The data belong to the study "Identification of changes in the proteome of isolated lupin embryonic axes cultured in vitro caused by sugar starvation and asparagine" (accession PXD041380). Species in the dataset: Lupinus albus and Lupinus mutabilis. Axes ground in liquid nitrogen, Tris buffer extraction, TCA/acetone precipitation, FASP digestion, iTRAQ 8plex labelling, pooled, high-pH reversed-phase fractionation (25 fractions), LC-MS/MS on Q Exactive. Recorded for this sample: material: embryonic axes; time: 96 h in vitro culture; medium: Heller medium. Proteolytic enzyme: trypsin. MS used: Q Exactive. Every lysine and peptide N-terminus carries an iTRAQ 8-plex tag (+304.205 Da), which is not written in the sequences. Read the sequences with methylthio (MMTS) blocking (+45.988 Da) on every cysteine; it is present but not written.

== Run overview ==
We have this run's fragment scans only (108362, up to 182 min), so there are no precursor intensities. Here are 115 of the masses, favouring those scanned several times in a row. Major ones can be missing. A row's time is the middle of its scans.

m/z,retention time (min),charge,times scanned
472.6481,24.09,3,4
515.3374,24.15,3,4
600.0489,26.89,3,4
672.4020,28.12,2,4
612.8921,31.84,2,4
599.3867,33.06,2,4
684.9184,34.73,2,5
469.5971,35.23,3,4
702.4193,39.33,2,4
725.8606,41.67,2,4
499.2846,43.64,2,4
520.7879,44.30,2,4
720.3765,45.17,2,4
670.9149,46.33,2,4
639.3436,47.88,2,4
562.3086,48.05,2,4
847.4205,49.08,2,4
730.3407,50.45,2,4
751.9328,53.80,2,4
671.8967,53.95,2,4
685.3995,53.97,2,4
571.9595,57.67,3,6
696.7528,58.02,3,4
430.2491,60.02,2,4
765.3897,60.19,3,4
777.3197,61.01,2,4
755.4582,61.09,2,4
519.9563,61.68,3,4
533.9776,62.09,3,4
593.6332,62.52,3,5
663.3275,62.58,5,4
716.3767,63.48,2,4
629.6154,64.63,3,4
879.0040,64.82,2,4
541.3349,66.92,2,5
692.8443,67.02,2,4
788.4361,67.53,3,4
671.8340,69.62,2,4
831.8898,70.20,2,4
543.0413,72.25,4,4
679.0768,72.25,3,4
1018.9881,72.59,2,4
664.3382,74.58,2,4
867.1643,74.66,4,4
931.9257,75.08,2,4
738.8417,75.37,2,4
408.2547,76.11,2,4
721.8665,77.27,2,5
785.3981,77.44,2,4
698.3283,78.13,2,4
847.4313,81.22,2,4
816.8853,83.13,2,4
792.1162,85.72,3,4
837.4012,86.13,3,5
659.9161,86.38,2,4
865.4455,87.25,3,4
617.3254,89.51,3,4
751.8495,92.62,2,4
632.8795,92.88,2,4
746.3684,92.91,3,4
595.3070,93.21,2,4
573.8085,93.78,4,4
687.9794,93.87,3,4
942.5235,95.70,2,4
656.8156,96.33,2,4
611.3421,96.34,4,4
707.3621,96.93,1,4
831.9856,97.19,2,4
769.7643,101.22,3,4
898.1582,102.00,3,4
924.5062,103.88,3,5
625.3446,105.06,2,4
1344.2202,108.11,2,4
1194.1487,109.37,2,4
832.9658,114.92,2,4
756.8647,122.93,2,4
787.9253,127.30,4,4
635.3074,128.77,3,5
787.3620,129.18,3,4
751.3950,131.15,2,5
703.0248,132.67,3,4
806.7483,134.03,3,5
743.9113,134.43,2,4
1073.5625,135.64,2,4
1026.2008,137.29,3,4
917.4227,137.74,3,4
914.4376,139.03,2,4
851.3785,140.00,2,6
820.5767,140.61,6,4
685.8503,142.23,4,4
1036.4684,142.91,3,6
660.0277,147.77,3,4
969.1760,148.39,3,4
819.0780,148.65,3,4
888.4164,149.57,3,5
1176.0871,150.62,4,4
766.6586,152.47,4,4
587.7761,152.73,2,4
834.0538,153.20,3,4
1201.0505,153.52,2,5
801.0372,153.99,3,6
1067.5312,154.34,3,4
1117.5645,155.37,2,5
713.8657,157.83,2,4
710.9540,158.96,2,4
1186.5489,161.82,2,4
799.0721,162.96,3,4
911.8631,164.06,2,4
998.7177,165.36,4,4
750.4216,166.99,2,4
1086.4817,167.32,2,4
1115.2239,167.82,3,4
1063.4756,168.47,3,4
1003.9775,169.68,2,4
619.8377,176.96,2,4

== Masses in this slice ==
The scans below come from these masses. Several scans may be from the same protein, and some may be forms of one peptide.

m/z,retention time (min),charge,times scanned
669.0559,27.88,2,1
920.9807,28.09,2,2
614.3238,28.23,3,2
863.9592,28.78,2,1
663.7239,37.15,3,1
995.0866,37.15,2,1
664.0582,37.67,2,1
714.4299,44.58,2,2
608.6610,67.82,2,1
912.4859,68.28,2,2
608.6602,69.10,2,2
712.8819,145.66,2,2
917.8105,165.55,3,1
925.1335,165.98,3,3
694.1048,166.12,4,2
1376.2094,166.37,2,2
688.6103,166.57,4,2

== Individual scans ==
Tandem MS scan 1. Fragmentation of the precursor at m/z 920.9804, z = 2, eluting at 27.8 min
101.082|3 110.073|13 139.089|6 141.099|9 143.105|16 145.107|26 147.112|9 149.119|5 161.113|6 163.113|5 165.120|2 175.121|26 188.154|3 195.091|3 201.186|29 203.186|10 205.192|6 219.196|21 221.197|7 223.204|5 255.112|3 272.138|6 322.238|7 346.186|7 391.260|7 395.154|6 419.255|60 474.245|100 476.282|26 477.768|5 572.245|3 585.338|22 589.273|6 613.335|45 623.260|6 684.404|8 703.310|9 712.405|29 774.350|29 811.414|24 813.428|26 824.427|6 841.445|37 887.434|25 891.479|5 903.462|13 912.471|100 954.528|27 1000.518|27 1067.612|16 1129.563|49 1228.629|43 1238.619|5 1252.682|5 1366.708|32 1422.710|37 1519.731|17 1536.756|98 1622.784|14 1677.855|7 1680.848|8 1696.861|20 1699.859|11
Fragment assignments:
- H immonium, 110.07
- y1, 175.12
- y2-NH3, 272.14
- y3, 346.19
- a1, 391.26
- b1, 419.26
- y4, 474.25
- b2, 476.28
- y5-NH3, 572.25
- a3, 585.34
- y5, 589.27
- b3, 613.34
- y6, 703.31
- b4, 712.41
- y7, 774.35
- b5-NH3, 824.43
- b5, 841.45
- y8, 887.43
- precursor-NH3(2+), 912.47
- b6, 954.53
- y9, 1000.52
- b7, 1067.61
- y10, 1129.56
- y11, 1228.63
- b9, 1252.68
- y13, 1422.71
Peptide: NGHVEIIANDQGNR (secure)

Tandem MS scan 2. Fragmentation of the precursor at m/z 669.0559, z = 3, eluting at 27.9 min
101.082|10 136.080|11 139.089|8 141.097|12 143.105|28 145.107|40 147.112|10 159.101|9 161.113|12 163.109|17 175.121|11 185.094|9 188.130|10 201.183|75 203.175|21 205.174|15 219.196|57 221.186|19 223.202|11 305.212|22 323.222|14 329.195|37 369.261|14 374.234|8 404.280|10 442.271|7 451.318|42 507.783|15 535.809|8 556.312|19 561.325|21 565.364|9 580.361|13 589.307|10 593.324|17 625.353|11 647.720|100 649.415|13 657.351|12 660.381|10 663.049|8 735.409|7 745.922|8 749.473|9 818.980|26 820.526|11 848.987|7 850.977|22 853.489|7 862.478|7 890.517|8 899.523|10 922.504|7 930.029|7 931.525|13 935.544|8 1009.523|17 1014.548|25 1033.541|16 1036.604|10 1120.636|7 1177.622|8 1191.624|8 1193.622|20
Fragment assignments:
- tag ion, 305.21
- b1(2+), 369.26
- y1, 451.32
- b4(2+), 535.81
- b5(2+), 593.32
- precursor-CH4SO(3+), 647.72
- b7(2+), 657.35
- precursor-H2O(3+), 663.05
- y4, 749.47
- y5, 820.53
- y6, 935.54
- y7-NH3, 1033.54
Peptide: KAM[Oxidation]DDAGLQK (probable)

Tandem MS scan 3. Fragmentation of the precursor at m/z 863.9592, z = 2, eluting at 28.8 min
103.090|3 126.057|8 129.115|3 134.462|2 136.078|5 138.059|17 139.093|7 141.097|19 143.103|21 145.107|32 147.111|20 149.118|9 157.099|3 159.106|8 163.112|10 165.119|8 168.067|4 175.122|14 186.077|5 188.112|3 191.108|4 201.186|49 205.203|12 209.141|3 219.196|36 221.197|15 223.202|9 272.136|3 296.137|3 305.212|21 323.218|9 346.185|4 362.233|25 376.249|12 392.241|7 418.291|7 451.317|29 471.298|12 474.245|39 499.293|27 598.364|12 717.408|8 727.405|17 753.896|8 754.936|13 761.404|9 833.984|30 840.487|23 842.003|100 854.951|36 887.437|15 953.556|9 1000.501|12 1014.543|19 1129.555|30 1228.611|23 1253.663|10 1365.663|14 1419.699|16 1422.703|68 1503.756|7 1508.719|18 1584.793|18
Compared with scan 1, the neutral mass is about 114.04 Da lighter. The peaks in common include scan 1's y1, y3, y4, y8, y9, y10 and y11. Shifted by that mass: that scan's b2 to 362.23 (b1 here), b3 to 499.29 (b2 here), b4 to 598.36 (b3 here), b5 to 727.41 (b4 here), b6 to 840.49 (b5 here).
Fragment assignments:
- R immonium, 129.12
- y1, 175.12
- y2-NH3, 272.14
- tag ion, 305.21
- y3, 346.19
- b1, 362.23
- a2, 471.30
- y4, 474.25
- b2, 499.29
- b3, 598.36
- b4, 727.41
- b5, 840.49
- precursor-H2O(2+), 854.95
- y8, 887.44
- b6, 953.56
- y9, 1000.50
- y10, 1129.56
- y11, 1228.61
- b9, 1253.66
- y12, 1365.66
Peptide: GHVEIIANDQGNR (secure)

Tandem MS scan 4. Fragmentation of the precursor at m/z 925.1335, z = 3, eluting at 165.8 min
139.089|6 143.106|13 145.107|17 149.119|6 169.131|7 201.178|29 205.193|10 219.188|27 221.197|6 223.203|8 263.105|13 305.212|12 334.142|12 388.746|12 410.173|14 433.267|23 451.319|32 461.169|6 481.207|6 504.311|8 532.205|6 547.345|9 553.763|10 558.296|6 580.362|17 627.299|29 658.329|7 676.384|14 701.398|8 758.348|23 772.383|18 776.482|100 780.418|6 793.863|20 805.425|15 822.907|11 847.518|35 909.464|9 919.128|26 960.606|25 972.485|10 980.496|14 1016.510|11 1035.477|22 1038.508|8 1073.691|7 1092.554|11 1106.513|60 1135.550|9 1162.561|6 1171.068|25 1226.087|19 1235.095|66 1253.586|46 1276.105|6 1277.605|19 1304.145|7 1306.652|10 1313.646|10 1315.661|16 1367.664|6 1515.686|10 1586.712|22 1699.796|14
Fragment assignments:
- tag ion, 305.21
- b1, 433.27
- y1, 451.32
- b2, 504.31
- b4, 780.42
- b5, 909.46
- precursor-H2O(3+), 919.13
- b6, 980.50
- y6, 1016.51
- y17(2+), 1135.55
- y18-NH3(2+), 1162.56
- y18(2+), 1171.07
- b9, 1315.66
Peptide: QAFEEAIAELDTLGEESYK plus a sodium ion in place of a proton (+21.982 Da), site not determined (uncertain)

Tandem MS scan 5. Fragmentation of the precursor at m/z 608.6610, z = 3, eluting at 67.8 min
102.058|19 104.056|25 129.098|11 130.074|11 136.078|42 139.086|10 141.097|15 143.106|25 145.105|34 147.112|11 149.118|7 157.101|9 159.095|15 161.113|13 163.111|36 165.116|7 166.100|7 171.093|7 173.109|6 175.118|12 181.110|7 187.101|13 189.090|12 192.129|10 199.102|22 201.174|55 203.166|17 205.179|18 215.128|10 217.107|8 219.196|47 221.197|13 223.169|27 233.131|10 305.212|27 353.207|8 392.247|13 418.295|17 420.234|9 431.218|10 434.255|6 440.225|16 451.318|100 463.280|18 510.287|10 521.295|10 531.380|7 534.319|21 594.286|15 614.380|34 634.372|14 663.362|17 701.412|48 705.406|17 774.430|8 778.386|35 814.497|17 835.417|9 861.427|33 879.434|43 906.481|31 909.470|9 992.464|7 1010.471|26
Fragment assignments:
- tag ion, 305.21
- b1, 392.25
- y1, 451.32
- b2, 463.28
- b3, 534.32
- y2, 614.38
- b4, 663.36
- y3, 701.41
- b5, 778.39
- y4, 814.50
- b6-H2O, 861.43
- b6, 879.43
- b7-H2O, 992.46
- b7, 1010.47
Peptide: SAAEDTMLSYK (secure)

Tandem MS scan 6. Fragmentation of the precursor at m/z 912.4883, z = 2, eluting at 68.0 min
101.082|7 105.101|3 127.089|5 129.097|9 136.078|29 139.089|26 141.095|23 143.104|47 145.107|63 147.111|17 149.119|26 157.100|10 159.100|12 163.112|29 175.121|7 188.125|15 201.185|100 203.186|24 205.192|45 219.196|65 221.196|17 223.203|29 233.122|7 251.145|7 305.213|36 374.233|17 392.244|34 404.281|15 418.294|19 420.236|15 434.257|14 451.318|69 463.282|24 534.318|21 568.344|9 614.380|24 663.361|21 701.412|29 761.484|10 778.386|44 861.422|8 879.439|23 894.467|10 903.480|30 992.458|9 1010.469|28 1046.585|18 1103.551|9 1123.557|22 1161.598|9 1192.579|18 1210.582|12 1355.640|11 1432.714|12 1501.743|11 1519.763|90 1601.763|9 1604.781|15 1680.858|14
The same neutral mass as scan 5, in a different charge state and at about the same time. Shared peaks include scan 5's b3, b4, b5, b6, b7, y1, y2 and y3.
Fragment assignments:
- tag ion, 305.21
- b1, 392.24
- y1, 451.32
- b2, 463.28
- b3, 534.32
- y2, 614.38
- b4, 663.36
- y3, 701.41
- b5, 778.39
- b6-H2O, 861.42
- b6, 879.44
- precursor-H2O(2+), 903.48
- b7-H2O, 992.46
- b7, 1010.47
- y6, 1046.59
- b8, 1123.56
- b9-H2O, 1192.58
- b9, 1210.58
- b10-H2O, 1355.64
- y10, 1432.71
Peptide: SAAEDTMLSYK (secure)

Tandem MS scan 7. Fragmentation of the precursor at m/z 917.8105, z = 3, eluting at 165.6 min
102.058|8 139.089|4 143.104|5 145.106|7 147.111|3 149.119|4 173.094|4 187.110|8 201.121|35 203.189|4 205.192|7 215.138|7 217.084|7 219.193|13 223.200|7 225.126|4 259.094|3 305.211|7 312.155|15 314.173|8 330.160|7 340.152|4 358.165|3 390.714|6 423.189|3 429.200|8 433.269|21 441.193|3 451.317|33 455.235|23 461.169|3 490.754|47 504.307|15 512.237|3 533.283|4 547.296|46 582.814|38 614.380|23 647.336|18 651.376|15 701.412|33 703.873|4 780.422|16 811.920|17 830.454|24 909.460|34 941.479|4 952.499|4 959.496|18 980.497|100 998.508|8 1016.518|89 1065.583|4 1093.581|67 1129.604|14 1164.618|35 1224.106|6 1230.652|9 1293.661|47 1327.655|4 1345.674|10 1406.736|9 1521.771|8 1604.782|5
Fragment assignments:
- internal TL, 215.14
- internal EE, 259.09
- tag ion, 305.21
- internal AELD, 429.20
- b1, 433.27
- y1, 451.32
- b2, 504.31
- y2, 614.38
- b3, 651.38
- y3, 701.41
- b4, 780.42
- y4, 830.45
- b5, 909.46
- y5-H2O, 941.48
- a6, 952.50
- y5, 959.50
- b6, 980.50
- y6-H2O, 998.51
- y6, 1016.52
- a7, 1065.58
- b7, 1093.58
- y7, 1129.60
- b8, 1164.62
- y8, 1230.65
- b9, 1293.66
- y9-H2O, 1327.66
- y9, 1345.67
- b10, 1406.74
- b11, 1521.77
Peptide: QAFEEAIAELDTLGEESYK (secure)

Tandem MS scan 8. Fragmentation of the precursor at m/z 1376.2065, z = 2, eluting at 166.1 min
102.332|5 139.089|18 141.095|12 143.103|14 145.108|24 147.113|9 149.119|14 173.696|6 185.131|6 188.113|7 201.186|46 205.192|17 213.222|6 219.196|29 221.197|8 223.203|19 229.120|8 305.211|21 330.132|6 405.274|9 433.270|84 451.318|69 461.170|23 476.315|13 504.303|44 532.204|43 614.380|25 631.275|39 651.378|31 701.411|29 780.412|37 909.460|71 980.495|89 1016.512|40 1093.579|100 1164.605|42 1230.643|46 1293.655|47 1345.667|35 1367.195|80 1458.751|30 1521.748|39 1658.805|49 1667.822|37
Same neutral mass as scan 7, in a different charge state. The peaks in common include scan 7's b9, b11, y1, y2, y3, y6, y8 and y9.
Fragment assignments:
- tag ion, 305.21
- a1, 405.27
- b1, 433.27
- y1, 451.32
- a2, 476.32
- b2, 504.30
- y2, 614.38
- b3, 651.38
- y3, 701.41
- b4, 780.41
- b5, 909.46
- b6, 980.50
- y6, 1016.51
- b7, 1093.58
- b8, 1164.61
- y8, 1230.64
- b9, 1293.66
- y9, 1345.67
- precursor-H2O(2+), 1367.20
- y10, 1458.75
- b11, 1521.75
Peptide: QAFEEAIAELDTLGEESYK (secure)

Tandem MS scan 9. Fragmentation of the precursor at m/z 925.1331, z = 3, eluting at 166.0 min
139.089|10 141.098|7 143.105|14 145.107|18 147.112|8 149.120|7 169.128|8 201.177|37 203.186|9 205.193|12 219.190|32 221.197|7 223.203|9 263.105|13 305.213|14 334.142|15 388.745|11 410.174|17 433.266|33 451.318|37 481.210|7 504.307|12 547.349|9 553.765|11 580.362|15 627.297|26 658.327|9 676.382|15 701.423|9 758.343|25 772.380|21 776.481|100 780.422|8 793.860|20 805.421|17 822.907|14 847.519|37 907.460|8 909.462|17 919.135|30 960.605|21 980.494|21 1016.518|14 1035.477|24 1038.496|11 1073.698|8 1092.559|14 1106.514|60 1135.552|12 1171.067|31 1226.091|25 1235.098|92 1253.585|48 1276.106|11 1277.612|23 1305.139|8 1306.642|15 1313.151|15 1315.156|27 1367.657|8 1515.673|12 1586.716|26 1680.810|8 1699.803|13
Compared with scan 7, this peptide measures about 21.97 Da heavier. The peaks in common include that scan's b1, b2, b4, b5, b6, y1 and y6. Shifted by that mass: scan 7's y9 to 1367.66.
Fragment assignments:
- tag ion, 305.21
- b1, 433.27
- y1, 451.32
- b2, 504.31
- b4, 780.42
- b5, 909.46
- precursor-H2O(3+), 919.14
- b6, 980.49
- y6, 1016.52
- y17(2+), 1135.55
- y18(2+), 1171.07
- y9, 1367.66
- y12, 1680.81
Peptide: QAFEEAIAELDTLGEESYK, carrying a sodium ion in place of a proton (+21.982 Da) at an undetermined site (probable)

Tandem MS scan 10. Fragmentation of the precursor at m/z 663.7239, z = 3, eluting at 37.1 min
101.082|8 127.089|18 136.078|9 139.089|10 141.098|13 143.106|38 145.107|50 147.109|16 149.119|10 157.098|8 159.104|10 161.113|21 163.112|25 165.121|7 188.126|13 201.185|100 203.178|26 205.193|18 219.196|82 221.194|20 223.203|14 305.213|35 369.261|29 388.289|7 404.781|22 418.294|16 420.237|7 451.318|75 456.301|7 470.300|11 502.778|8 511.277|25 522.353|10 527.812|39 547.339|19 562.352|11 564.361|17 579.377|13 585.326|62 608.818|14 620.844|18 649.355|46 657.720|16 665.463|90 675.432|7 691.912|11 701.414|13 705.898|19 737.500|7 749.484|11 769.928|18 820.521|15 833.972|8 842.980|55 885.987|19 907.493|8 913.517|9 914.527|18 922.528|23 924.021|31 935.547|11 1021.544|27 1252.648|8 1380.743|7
Relative to scan 2, this peptide measures about 16.00 Da lighter. Shared peaks include scan 2's b1(2+), y1, y4, y5 and y6. Moved by the same mass, divided by the ion's charge: that scan's b4(2+) to 527.81, b5(2+) to 585.33, b7(2+) to 649.36.
Fragment assignments:
- tag ion, 305.21
- b1(2+), 369.26
- b2(2+), 404.78
- y1, 451.32
- b3(2+), 470.30
- b4(2+), 527.81
- y2-NH3, 562.35
- y2, 579.38
- b5(2+), 585.33
- b6(2+), 620.84
- b7(2+), 649.36
- precursor-H2O(3+), 657.72
- y3-NH3, 675.43
- b8(2+), 705.90
- y4, 749.48
- b9(2+), 769.93
- y5, 820.52
- y6, 935.55
- y9, 1252.65
Peptide: KAMDDAGLQK (secure)

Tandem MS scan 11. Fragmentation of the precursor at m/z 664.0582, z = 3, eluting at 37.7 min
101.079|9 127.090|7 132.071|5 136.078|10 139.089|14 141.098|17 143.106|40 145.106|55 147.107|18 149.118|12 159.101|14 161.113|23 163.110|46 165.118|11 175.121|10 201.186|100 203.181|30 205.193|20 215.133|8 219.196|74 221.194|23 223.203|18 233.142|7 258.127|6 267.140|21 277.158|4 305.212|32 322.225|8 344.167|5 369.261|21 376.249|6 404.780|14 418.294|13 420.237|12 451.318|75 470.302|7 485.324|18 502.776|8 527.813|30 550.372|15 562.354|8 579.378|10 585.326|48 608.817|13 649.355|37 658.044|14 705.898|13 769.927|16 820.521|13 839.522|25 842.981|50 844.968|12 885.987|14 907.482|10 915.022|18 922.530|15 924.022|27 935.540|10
Fragment assignments:
- tag ion, 305.21
- b1(2+), 369.26
- b2(2+), 404.78
- y1, 451.32
- b3(2+), 470.30
- b4(2+), 527.81
- y2-NH3, 562.35
- y2, 579.38
- b5(2+), 585.33
- b7(2+), 649.36
- precursor-NH3(3+), 658.04
- b8(2+), 705.90
- b9(2+), 769.93
- y5, 820.52
- y6, 935.54
Peptide: KAMDDAGLQK isolated at M+1 (secure)

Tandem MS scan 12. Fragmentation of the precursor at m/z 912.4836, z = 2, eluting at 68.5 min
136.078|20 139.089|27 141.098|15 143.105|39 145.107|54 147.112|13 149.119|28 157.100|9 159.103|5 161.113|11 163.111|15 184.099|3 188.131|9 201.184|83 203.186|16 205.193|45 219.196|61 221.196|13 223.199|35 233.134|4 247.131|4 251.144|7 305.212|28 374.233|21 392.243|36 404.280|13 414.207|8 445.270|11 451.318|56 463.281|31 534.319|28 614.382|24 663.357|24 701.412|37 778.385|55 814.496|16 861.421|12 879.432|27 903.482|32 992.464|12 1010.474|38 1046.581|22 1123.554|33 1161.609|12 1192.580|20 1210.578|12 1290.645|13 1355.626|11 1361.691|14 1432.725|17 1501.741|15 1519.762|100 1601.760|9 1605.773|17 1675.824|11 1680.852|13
Same neutral mass as scan 5, in a different charge state. Recurring here: scan 5's b4, b5, b6, b7, y1, y2, y3 and y4.
Fragment assignments:
- tag ion, 305.21
- b1, 392.24
- b2-H2O, 445.27
- y1, 451.32
- b2, 463.28
- b3, 534.32
- y2, 614.38
- b4, 663.36
- y3, 701.41
- b5, 778.39
- y4, 814.50
- b6-H2O, 861.42
- b6, 879.43
- precursor-H2O(2+), 903.48
- b7-H2O, 992.46
- b7, 1010.47
- y6, 1046.58
- b8, 1123.55
- y7, 1161.61
- b9-H2O, 1192.58
- b9, 1210.58
- y8, 1290.65
- y9, 1361.69
- y10, 1432.73
Peptide: SAAEDTMLSYK (secure)

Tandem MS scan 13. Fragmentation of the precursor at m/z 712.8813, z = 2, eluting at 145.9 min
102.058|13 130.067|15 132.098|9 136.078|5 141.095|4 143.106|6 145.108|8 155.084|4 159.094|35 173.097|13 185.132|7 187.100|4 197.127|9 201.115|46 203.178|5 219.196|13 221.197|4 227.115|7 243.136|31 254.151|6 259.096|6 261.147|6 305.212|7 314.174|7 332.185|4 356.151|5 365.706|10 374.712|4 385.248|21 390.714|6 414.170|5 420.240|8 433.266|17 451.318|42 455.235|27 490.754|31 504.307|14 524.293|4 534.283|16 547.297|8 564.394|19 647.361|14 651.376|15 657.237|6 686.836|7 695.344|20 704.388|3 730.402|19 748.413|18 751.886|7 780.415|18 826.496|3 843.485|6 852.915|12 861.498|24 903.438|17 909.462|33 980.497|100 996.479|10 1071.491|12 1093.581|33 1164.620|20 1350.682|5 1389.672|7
Compared with scan 8, the neutral mass is about 1326.65 Da lighter. Shared peaks include scan 8's b1, b2, b3, b4, b5, b6, b7 and b8.
Fragment assignments:
- y2-H2O, 243.14
- y2, 261.15
- tag ion, 305.21
- y3-H2O, 314.17
- y3, 332.19
- b1, 433.27
- b2, 504.31
- b3, 651.38
- b4, 780.42
- y8-H2O, 903.44
- b5, 909.46
- b6, 980.50
- b7, 1093.58
- b8, 1164.62
Peptide: QAFEEAIAEL (secure)

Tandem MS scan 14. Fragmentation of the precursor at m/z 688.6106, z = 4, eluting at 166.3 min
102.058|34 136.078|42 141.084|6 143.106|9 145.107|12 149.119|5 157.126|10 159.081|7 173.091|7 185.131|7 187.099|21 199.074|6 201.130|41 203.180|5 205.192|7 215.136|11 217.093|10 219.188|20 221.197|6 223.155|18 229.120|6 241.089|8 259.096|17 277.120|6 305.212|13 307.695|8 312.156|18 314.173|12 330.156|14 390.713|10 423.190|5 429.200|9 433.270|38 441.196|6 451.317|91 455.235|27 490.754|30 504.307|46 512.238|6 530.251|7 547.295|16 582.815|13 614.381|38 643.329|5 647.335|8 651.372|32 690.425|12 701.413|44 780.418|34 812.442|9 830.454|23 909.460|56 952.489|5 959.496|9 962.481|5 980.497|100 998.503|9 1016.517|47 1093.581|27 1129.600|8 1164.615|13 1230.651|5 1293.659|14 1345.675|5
The same neutral mass as scan 7, in a different charge state. Shared peaks include scan 7's y2, y3, y4, y5, y6, y7, y8 and y9.
Fragment assignments:
- internal TL, 215.14
- internal FE, 277.12
- tag ion, 305.21
- y2(2+), 307.70
- internal EAI, 314.17
- internal AELD, 429.20
- b1, 433.27
- y1, 451.32
- b2, 504.31
- y2, 614.38
- b3, 651.37
- y3, 701.41
- b4, 780.42
- y4-H2O, 812.44
- y4, 830.45
- b5, 909.46
- y5, 959.50
- b6-H2O, 962.48
- b6, 980.50
- y6-H2O, 998.50
- y6, 1016.52
- b7, 1093.58
- y7, 1129.60
- b8, 1164.62
- y8, 1230.65
- b9, 1293.66
- y9, 1345.68
Peptide: QAFEEAIAELDTLGEESYK (secure)

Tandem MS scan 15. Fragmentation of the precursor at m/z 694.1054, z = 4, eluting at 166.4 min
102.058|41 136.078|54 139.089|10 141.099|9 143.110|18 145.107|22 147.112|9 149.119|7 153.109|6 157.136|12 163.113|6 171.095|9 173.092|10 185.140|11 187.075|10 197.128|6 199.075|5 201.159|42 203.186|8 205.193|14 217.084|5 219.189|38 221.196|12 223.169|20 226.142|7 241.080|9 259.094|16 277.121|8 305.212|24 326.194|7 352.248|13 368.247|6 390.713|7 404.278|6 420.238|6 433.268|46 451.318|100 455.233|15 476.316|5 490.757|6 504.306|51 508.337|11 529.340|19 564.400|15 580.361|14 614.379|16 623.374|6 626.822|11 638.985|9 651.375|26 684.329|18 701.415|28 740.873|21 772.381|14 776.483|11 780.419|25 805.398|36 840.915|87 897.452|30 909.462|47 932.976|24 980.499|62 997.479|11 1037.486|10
Same neutral mass as scan 9, at another charge and at about the same time. Recurring here: that scan's b1, b2, b4, b5, b6 and y1.
Fragment assignments:
- Y immonium, 136.08
- internal ES, 217.08
- internal EE-H2O, 241.08
- internal EE, 259.09
- tag ion, 305.21
- b1, 433.27
- y1, 451.32
- a2, 476.32
- b2, 504.31
- y2, 614.38
- a3, 623.37
- b3, 651.38
- y9(2+), 684.33
- y3, 701.42
- y10(2+), 740.87
- b4, 780.42
- y11(2+), 805.40
- y12(2+), 840.92
- y13(2+), 897.45
- b5, 909.46
- y14(2+), 932.98
- b6, 980.50
Peptide: QAFEEAIAELDTLGEESYK and a sodium ion in place of a proton (+21.982 Da), position not fixed by the fragments (probable)

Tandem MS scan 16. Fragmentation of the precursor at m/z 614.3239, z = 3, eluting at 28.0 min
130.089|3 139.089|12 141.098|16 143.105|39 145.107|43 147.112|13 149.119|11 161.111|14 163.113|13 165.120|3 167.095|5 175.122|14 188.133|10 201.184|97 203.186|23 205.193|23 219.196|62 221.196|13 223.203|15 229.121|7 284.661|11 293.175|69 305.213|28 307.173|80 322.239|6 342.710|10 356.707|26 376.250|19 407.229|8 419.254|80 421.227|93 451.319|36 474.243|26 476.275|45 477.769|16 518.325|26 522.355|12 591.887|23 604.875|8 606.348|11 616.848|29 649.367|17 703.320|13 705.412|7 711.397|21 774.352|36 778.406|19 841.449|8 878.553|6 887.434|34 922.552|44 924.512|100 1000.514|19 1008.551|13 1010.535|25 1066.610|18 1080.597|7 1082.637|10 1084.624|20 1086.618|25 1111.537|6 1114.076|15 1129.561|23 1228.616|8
The same neutral mass as scan 1, at another charge and at about the same time. Shared peaks include scan 1's y1, y4, y6, y7, y8, y9, y10 and y11.
Fragment assignments:
- y1, 175.12
- tag ion, 305.21
- b3(2+), 307.17
- b4(2+), 356.71
- b1, 419.25
- b5(2+), 421.23
- y4, 474.24
- b2, 476.28
- b6(2+), 477.77
- y6, 703.32
- y7, 774.35
- b5, 841.45
- y8, 887.43
- y9, 1000.51
- y10-H2O, 1111.54
- y10, 1129.56
- y11, 1228.62
Peptide: NGHVEIIANDQGNR (secure)

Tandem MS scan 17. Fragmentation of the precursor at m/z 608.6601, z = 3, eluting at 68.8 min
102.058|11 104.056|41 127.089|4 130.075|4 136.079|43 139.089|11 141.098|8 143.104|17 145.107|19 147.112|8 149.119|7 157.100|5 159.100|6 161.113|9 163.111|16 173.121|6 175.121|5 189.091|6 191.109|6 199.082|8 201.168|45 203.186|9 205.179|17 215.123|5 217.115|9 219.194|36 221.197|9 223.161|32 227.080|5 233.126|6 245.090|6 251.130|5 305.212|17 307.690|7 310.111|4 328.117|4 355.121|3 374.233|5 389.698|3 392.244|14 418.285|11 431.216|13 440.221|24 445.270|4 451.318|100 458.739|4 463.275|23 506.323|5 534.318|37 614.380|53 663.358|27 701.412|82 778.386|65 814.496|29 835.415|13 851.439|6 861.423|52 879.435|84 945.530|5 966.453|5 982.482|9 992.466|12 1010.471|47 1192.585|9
Same precursor as scan 5. The peaks in common include scan 5's b4, b5, b6, b7, y1, y2, y3 and y4.
Fragment assignments:
- tag ion, 305.21
- y2(2+), 307.69
- b1, 392.24
- b2-H2O, 445.27
- y1, 451.32
- a3, 506.32
- b3, 534.32
- y2, 614.38
- b4, 663.36
- y3, 701.41
- b5, 778.39
- y4, 814.50
- a6, 851.44
- b6-H2O, 861.42
- b6, 879.44
- y5, 945.53
- a7, 982.48
- b7-H2O, 992.47
- b7, 1010.47
- b9-H2O, 1192.59
Peptide: SAAEDTMLSYK (secure)

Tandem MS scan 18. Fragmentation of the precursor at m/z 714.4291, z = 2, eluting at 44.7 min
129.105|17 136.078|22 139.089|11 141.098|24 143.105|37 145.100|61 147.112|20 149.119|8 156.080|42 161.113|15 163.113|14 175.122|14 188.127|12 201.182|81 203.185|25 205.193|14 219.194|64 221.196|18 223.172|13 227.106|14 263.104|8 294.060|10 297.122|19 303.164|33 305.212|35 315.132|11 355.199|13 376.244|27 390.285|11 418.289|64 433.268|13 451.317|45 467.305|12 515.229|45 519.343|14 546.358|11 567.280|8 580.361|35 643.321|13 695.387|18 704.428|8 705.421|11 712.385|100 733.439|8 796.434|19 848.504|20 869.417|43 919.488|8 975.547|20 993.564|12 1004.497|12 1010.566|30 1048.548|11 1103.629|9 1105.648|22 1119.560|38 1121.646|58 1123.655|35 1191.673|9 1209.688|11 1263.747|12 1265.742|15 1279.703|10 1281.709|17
Fragment assignments:
- tag ion, 305.21
- y1, 451.32
- b2, 519.34
- y2, 580.36
- y3, 695.39
- precursor-H2O(2+), 705.42
- y4, 796.43
- b5, 848.50
- y6, 1010.57
Peptide: ITITN[Deamidated]EK (probable)

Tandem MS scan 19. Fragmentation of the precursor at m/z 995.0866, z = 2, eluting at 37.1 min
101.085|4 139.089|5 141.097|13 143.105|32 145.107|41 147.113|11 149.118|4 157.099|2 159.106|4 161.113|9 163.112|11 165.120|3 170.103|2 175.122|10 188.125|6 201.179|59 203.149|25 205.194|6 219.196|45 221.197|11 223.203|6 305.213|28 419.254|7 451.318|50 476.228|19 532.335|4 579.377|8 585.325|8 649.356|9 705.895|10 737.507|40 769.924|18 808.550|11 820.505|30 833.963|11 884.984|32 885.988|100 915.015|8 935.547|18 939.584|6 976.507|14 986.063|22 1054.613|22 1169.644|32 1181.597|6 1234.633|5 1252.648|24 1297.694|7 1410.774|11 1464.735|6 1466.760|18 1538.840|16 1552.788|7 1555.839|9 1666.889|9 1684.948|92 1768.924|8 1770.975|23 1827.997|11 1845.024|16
The same neutral mass as scan 10, at another charge and at about the same time. The peaks in common include scan 10's b7(2+), b8(2+), b9(2+), y1, y2, y5, y6 and y9.
Fragment assignments:
- tag ion, 305.21
- y1, 451.32
- y2, 579.38
- b5(2+), 585.33
- b7(2+), 649.36
- b8(2+), 705.90
- b1, 737.51
- b9(2+), 769.92
- b2, 808.55
- y5, 820.51
- y6, 935.55
- b3, 939.58
- precursor-H2O(2+), 986.06
- b4, 1054.61
- b5, 1169.64
- y8, 1181.60
- y9-H2O, 1234.63
- y9, 1252.65
- b7, 1297.69
- b8, 1410.77
- b9, 1538.84
Peptide: KAMDDAGLQK (secure)

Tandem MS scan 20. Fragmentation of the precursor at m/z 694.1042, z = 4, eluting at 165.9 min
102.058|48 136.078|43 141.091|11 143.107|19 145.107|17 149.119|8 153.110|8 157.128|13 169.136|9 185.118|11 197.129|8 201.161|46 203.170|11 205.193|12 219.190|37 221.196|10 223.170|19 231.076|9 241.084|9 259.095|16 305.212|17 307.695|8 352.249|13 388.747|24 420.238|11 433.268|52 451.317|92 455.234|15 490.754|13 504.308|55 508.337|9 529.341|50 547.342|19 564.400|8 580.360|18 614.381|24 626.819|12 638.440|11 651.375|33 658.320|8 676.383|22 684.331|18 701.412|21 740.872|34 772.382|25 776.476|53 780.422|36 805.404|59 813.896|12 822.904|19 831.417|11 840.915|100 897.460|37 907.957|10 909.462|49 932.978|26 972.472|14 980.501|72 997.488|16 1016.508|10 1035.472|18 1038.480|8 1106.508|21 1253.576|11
Same precursor as scan 15. Shared peaks include that scan's y2, y3, y9(2+), y10(2+), y11(2+), y12(2+), y13(2+) and y14(2+).
Fragment assignments:
- Y immonium, 136.08
- tag ion, 305.21
- y2(2+), 307.70
- b1, 433.27
- y1, 451.32
- b2, 504.31
- y2, 614.38
- b3, 651.38
- y9(2+), 684.33
- y3, 701.41
- y10(2+), 740.87
- b4, 780.42
- y11(2+), 805.40
- y12(2+), 840.92
- y13(2+), 897.46
- b5, 909.46
- y14(2+), 932.98
- b6, 980.50
- y15(2+), 997.49
- y6, 1016.51
Peptide: QAFEEAIAELDTLGEESYK and a sodium ion in place of a proton (+21.982 Da), position not fixed by the fragments (probable)

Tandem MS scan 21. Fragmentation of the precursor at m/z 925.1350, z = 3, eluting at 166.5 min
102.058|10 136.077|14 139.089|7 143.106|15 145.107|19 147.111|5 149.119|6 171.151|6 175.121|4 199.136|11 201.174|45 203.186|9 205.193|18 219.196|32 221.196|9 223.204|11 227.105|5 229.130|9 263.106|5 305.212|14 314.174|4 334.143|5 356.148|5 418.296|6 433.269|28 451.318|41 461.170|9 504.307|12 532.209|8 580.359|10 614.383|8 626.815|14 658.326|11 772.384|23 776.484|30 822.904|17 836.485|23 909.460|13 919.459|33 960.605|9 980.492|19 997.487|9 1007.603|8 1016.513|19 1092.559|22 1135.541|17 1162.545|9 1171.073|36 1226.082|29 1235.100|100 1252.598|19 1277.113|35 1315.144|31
Fragment assignments:
- Y immonium, 136.08
- tag ion, 305.21
- b1, 433.27
- y1, 451.32
- b2, 504.31
- y2, 614.38
- b5, 909.46
- precursor-NH3(3+), 919.46
- b6, 980.49
- y15(2+), 997.49
- y6, 1016.51
- y17(2+), 1135.54
- y18-NH3(2+), 1162.55
- y18(2+), 1171.07
Peptide: QAFEEAIAELDTLGEESYK, carrying a sodium ion in place of a proton (+21.982 Da) at an undetermined site (uncertain)

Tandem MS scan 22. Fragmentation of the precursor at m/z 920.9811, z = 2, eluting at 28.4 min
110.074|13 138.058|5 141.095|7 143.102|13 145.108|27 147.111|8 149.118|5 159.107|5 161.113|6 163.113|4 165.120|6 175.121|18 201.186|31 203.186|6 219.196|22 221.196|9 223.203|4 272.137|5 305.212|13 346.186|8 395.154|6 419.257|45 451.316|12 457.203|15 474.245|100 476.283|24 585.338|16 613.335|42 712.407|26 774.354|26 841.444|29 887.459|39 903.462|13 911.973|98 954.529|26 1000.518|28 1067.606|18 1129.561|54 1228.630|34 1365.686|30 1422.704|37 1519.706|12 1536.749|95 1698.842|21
The same precursor as scan 1. Shared peaks include that scan's y1, y3, y4, y7, y9, y10, y11 and y13.
Fragment assignments:
- H immonium, 110.07
- y1, 175.12
- y2-NH3, 272.14
- tag ion, 305.21
- y3, 346.19
- b1, 419.26
- y4, 474.25
- b2, 476.28
- a3, 585.34
- b3, 613.34
- b4, 712.41
- y7, 774.35
- b5, 841.44
- precursor-H2O(2+), 911.97
- b6, 954.53
- y9, 1000.52
- b7, 1067.61
- y10, 1129.56
- y11, 1228.63
- y12, 1365.69
- y13, 1422.70
Peptide: NGHVEIIANDQGNR (secure)

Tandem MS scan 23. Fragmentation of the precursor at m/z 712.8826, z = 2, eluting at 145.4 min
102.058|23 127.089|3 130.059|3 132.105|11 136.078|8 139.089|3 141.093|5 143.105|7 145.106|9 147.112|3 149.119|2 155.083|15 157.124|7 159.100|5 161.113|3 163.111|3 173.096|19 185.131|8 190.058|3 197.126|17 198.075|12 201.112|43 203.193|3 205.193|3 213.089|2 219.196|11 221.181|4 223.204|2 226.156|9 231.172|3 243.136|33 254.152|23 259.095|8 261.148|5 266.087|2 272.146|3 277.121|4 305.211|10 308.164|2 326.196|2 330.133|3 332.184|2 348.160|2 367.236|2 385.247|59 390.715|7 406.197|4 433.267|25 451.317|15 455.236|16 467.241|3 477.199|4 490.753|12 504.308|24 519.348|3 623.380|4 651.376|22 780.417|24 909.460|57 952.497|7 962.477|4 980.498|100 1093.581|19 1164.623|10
Same precursor as scan 13. The peaks in common include scan 13's b3, b4, b5, b6, b7, b8, y2 and y3.
Fragment assignments:
- y1, 132.11
- y2-H2O, 243.14
- y2, 261.15
- tag ion, 305.21
- y3, 332.18
- b1, 433.27
- internal AFEE, 477.20
- b2, 504.31
- a3, 623.38
- b3, 651.38
- b4, 780.42
- b5, 909.46
- a6, 952.50
- b6-H2O, 962.48
- b6, 980.50
- b7, 1093.58
- b8, 1164.62
Peptide: QAFEEAIAEL (secure)

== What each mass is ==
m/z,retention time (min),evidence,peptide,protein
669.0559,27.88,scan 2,KAM[Oxidation]DDAGLQK,Putative Heat shock protein 70 family (A0A6A5MU12)
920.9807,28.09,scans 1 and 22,NGHVEIIANDQGNR,Putative Heat shock protein 70 family (A0A6A5MU12)
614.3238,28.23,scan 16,NGHVEIIANDQGNR,Putative Heat shock protein 70 family (A0A6A5MU12)
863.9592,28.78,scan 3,GHVEIIANDQGNR,Putative Heat shock protein 70 family (A0A6A5MU12)
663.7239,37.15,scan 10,KAMDDAGLQK,Putative Heat shock protein 70 family (A0A6A5MU12)
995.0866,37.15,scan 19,KAMDDAGLQK,Putative Heat shock protein 70 family (A0A6A5MU12)
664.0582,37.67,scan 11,KAMDDAGLQK isolated at M+1,Putative Heat shock protein 70 family (A0A6A5MU12)
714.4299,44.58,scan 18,ITITN[Deamidated]EK,Putative Heat shock protein 70 family (A0A6A5MU12)
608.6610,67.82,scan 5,SAAEDTMLSYK,14-3-3-like protein B (A0A6A4NEG0)
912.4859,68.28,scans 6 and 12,SAAEDTMLSYK,14-3-3-like protein B (A0A6A4NEG0)
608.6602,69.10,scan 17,SAAEDTMLSYK,14-3-3-like protein B (A0A6A4NEG0)
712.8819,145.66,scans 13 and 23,QAFEEAIAEL,14-3-3-like protein B (A0A6A4NEG0)
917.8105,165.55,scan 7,QAFEEAIAELDTLGEESYK,14-3-3-like protein B (A0A6A4NEG0)
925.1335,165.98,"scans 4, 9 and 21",QAFEEAIAELDTLGEESYK + a sodium ion in place of a proton (+21.982 Da) (site open),14-3-3-like protein B (A0A6A4NEG0)
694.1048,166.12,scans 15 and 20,"QAFEEAIAELDTLGEESYK, carrying a sodium ion in place of a proton (+21.982 Da) at an undetermined site",14-3-3-like protein B (A0A6A4NEG0)
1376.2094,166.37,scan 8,QAFEEAIAELDTLGEESYK,14-3-3-like protein B (A0A6A4NEG0)
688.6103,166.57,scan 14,QAFEEAIAELDTLGEESYK,14-3-3-like protein B (A0A6A4NEG0)

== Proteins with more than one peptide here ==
- Scans 1, 2, 3, 10, 11, 16, 18, 19 and 22: 4 peptides of Putative Heat shock protein 70 family (Lalb_Chr16g0390751, A0A6A5MU12, Lupinus albus). These scans cover residues 54-67, 350-359 and 532-538 of its 667 residues.
- Scans 5, 6, 7, 8, 9, 12, 13, 14, 15, 17, 20 and 23: 3 peptides of 14-3-3-like protein B (Lalb_Chr23g0270091, A0A6A4NEG0, Lupinus albus). These scans cover residues 151-161 and 205-223 of its 250 residues. Scans 4 and 21 may belong here too.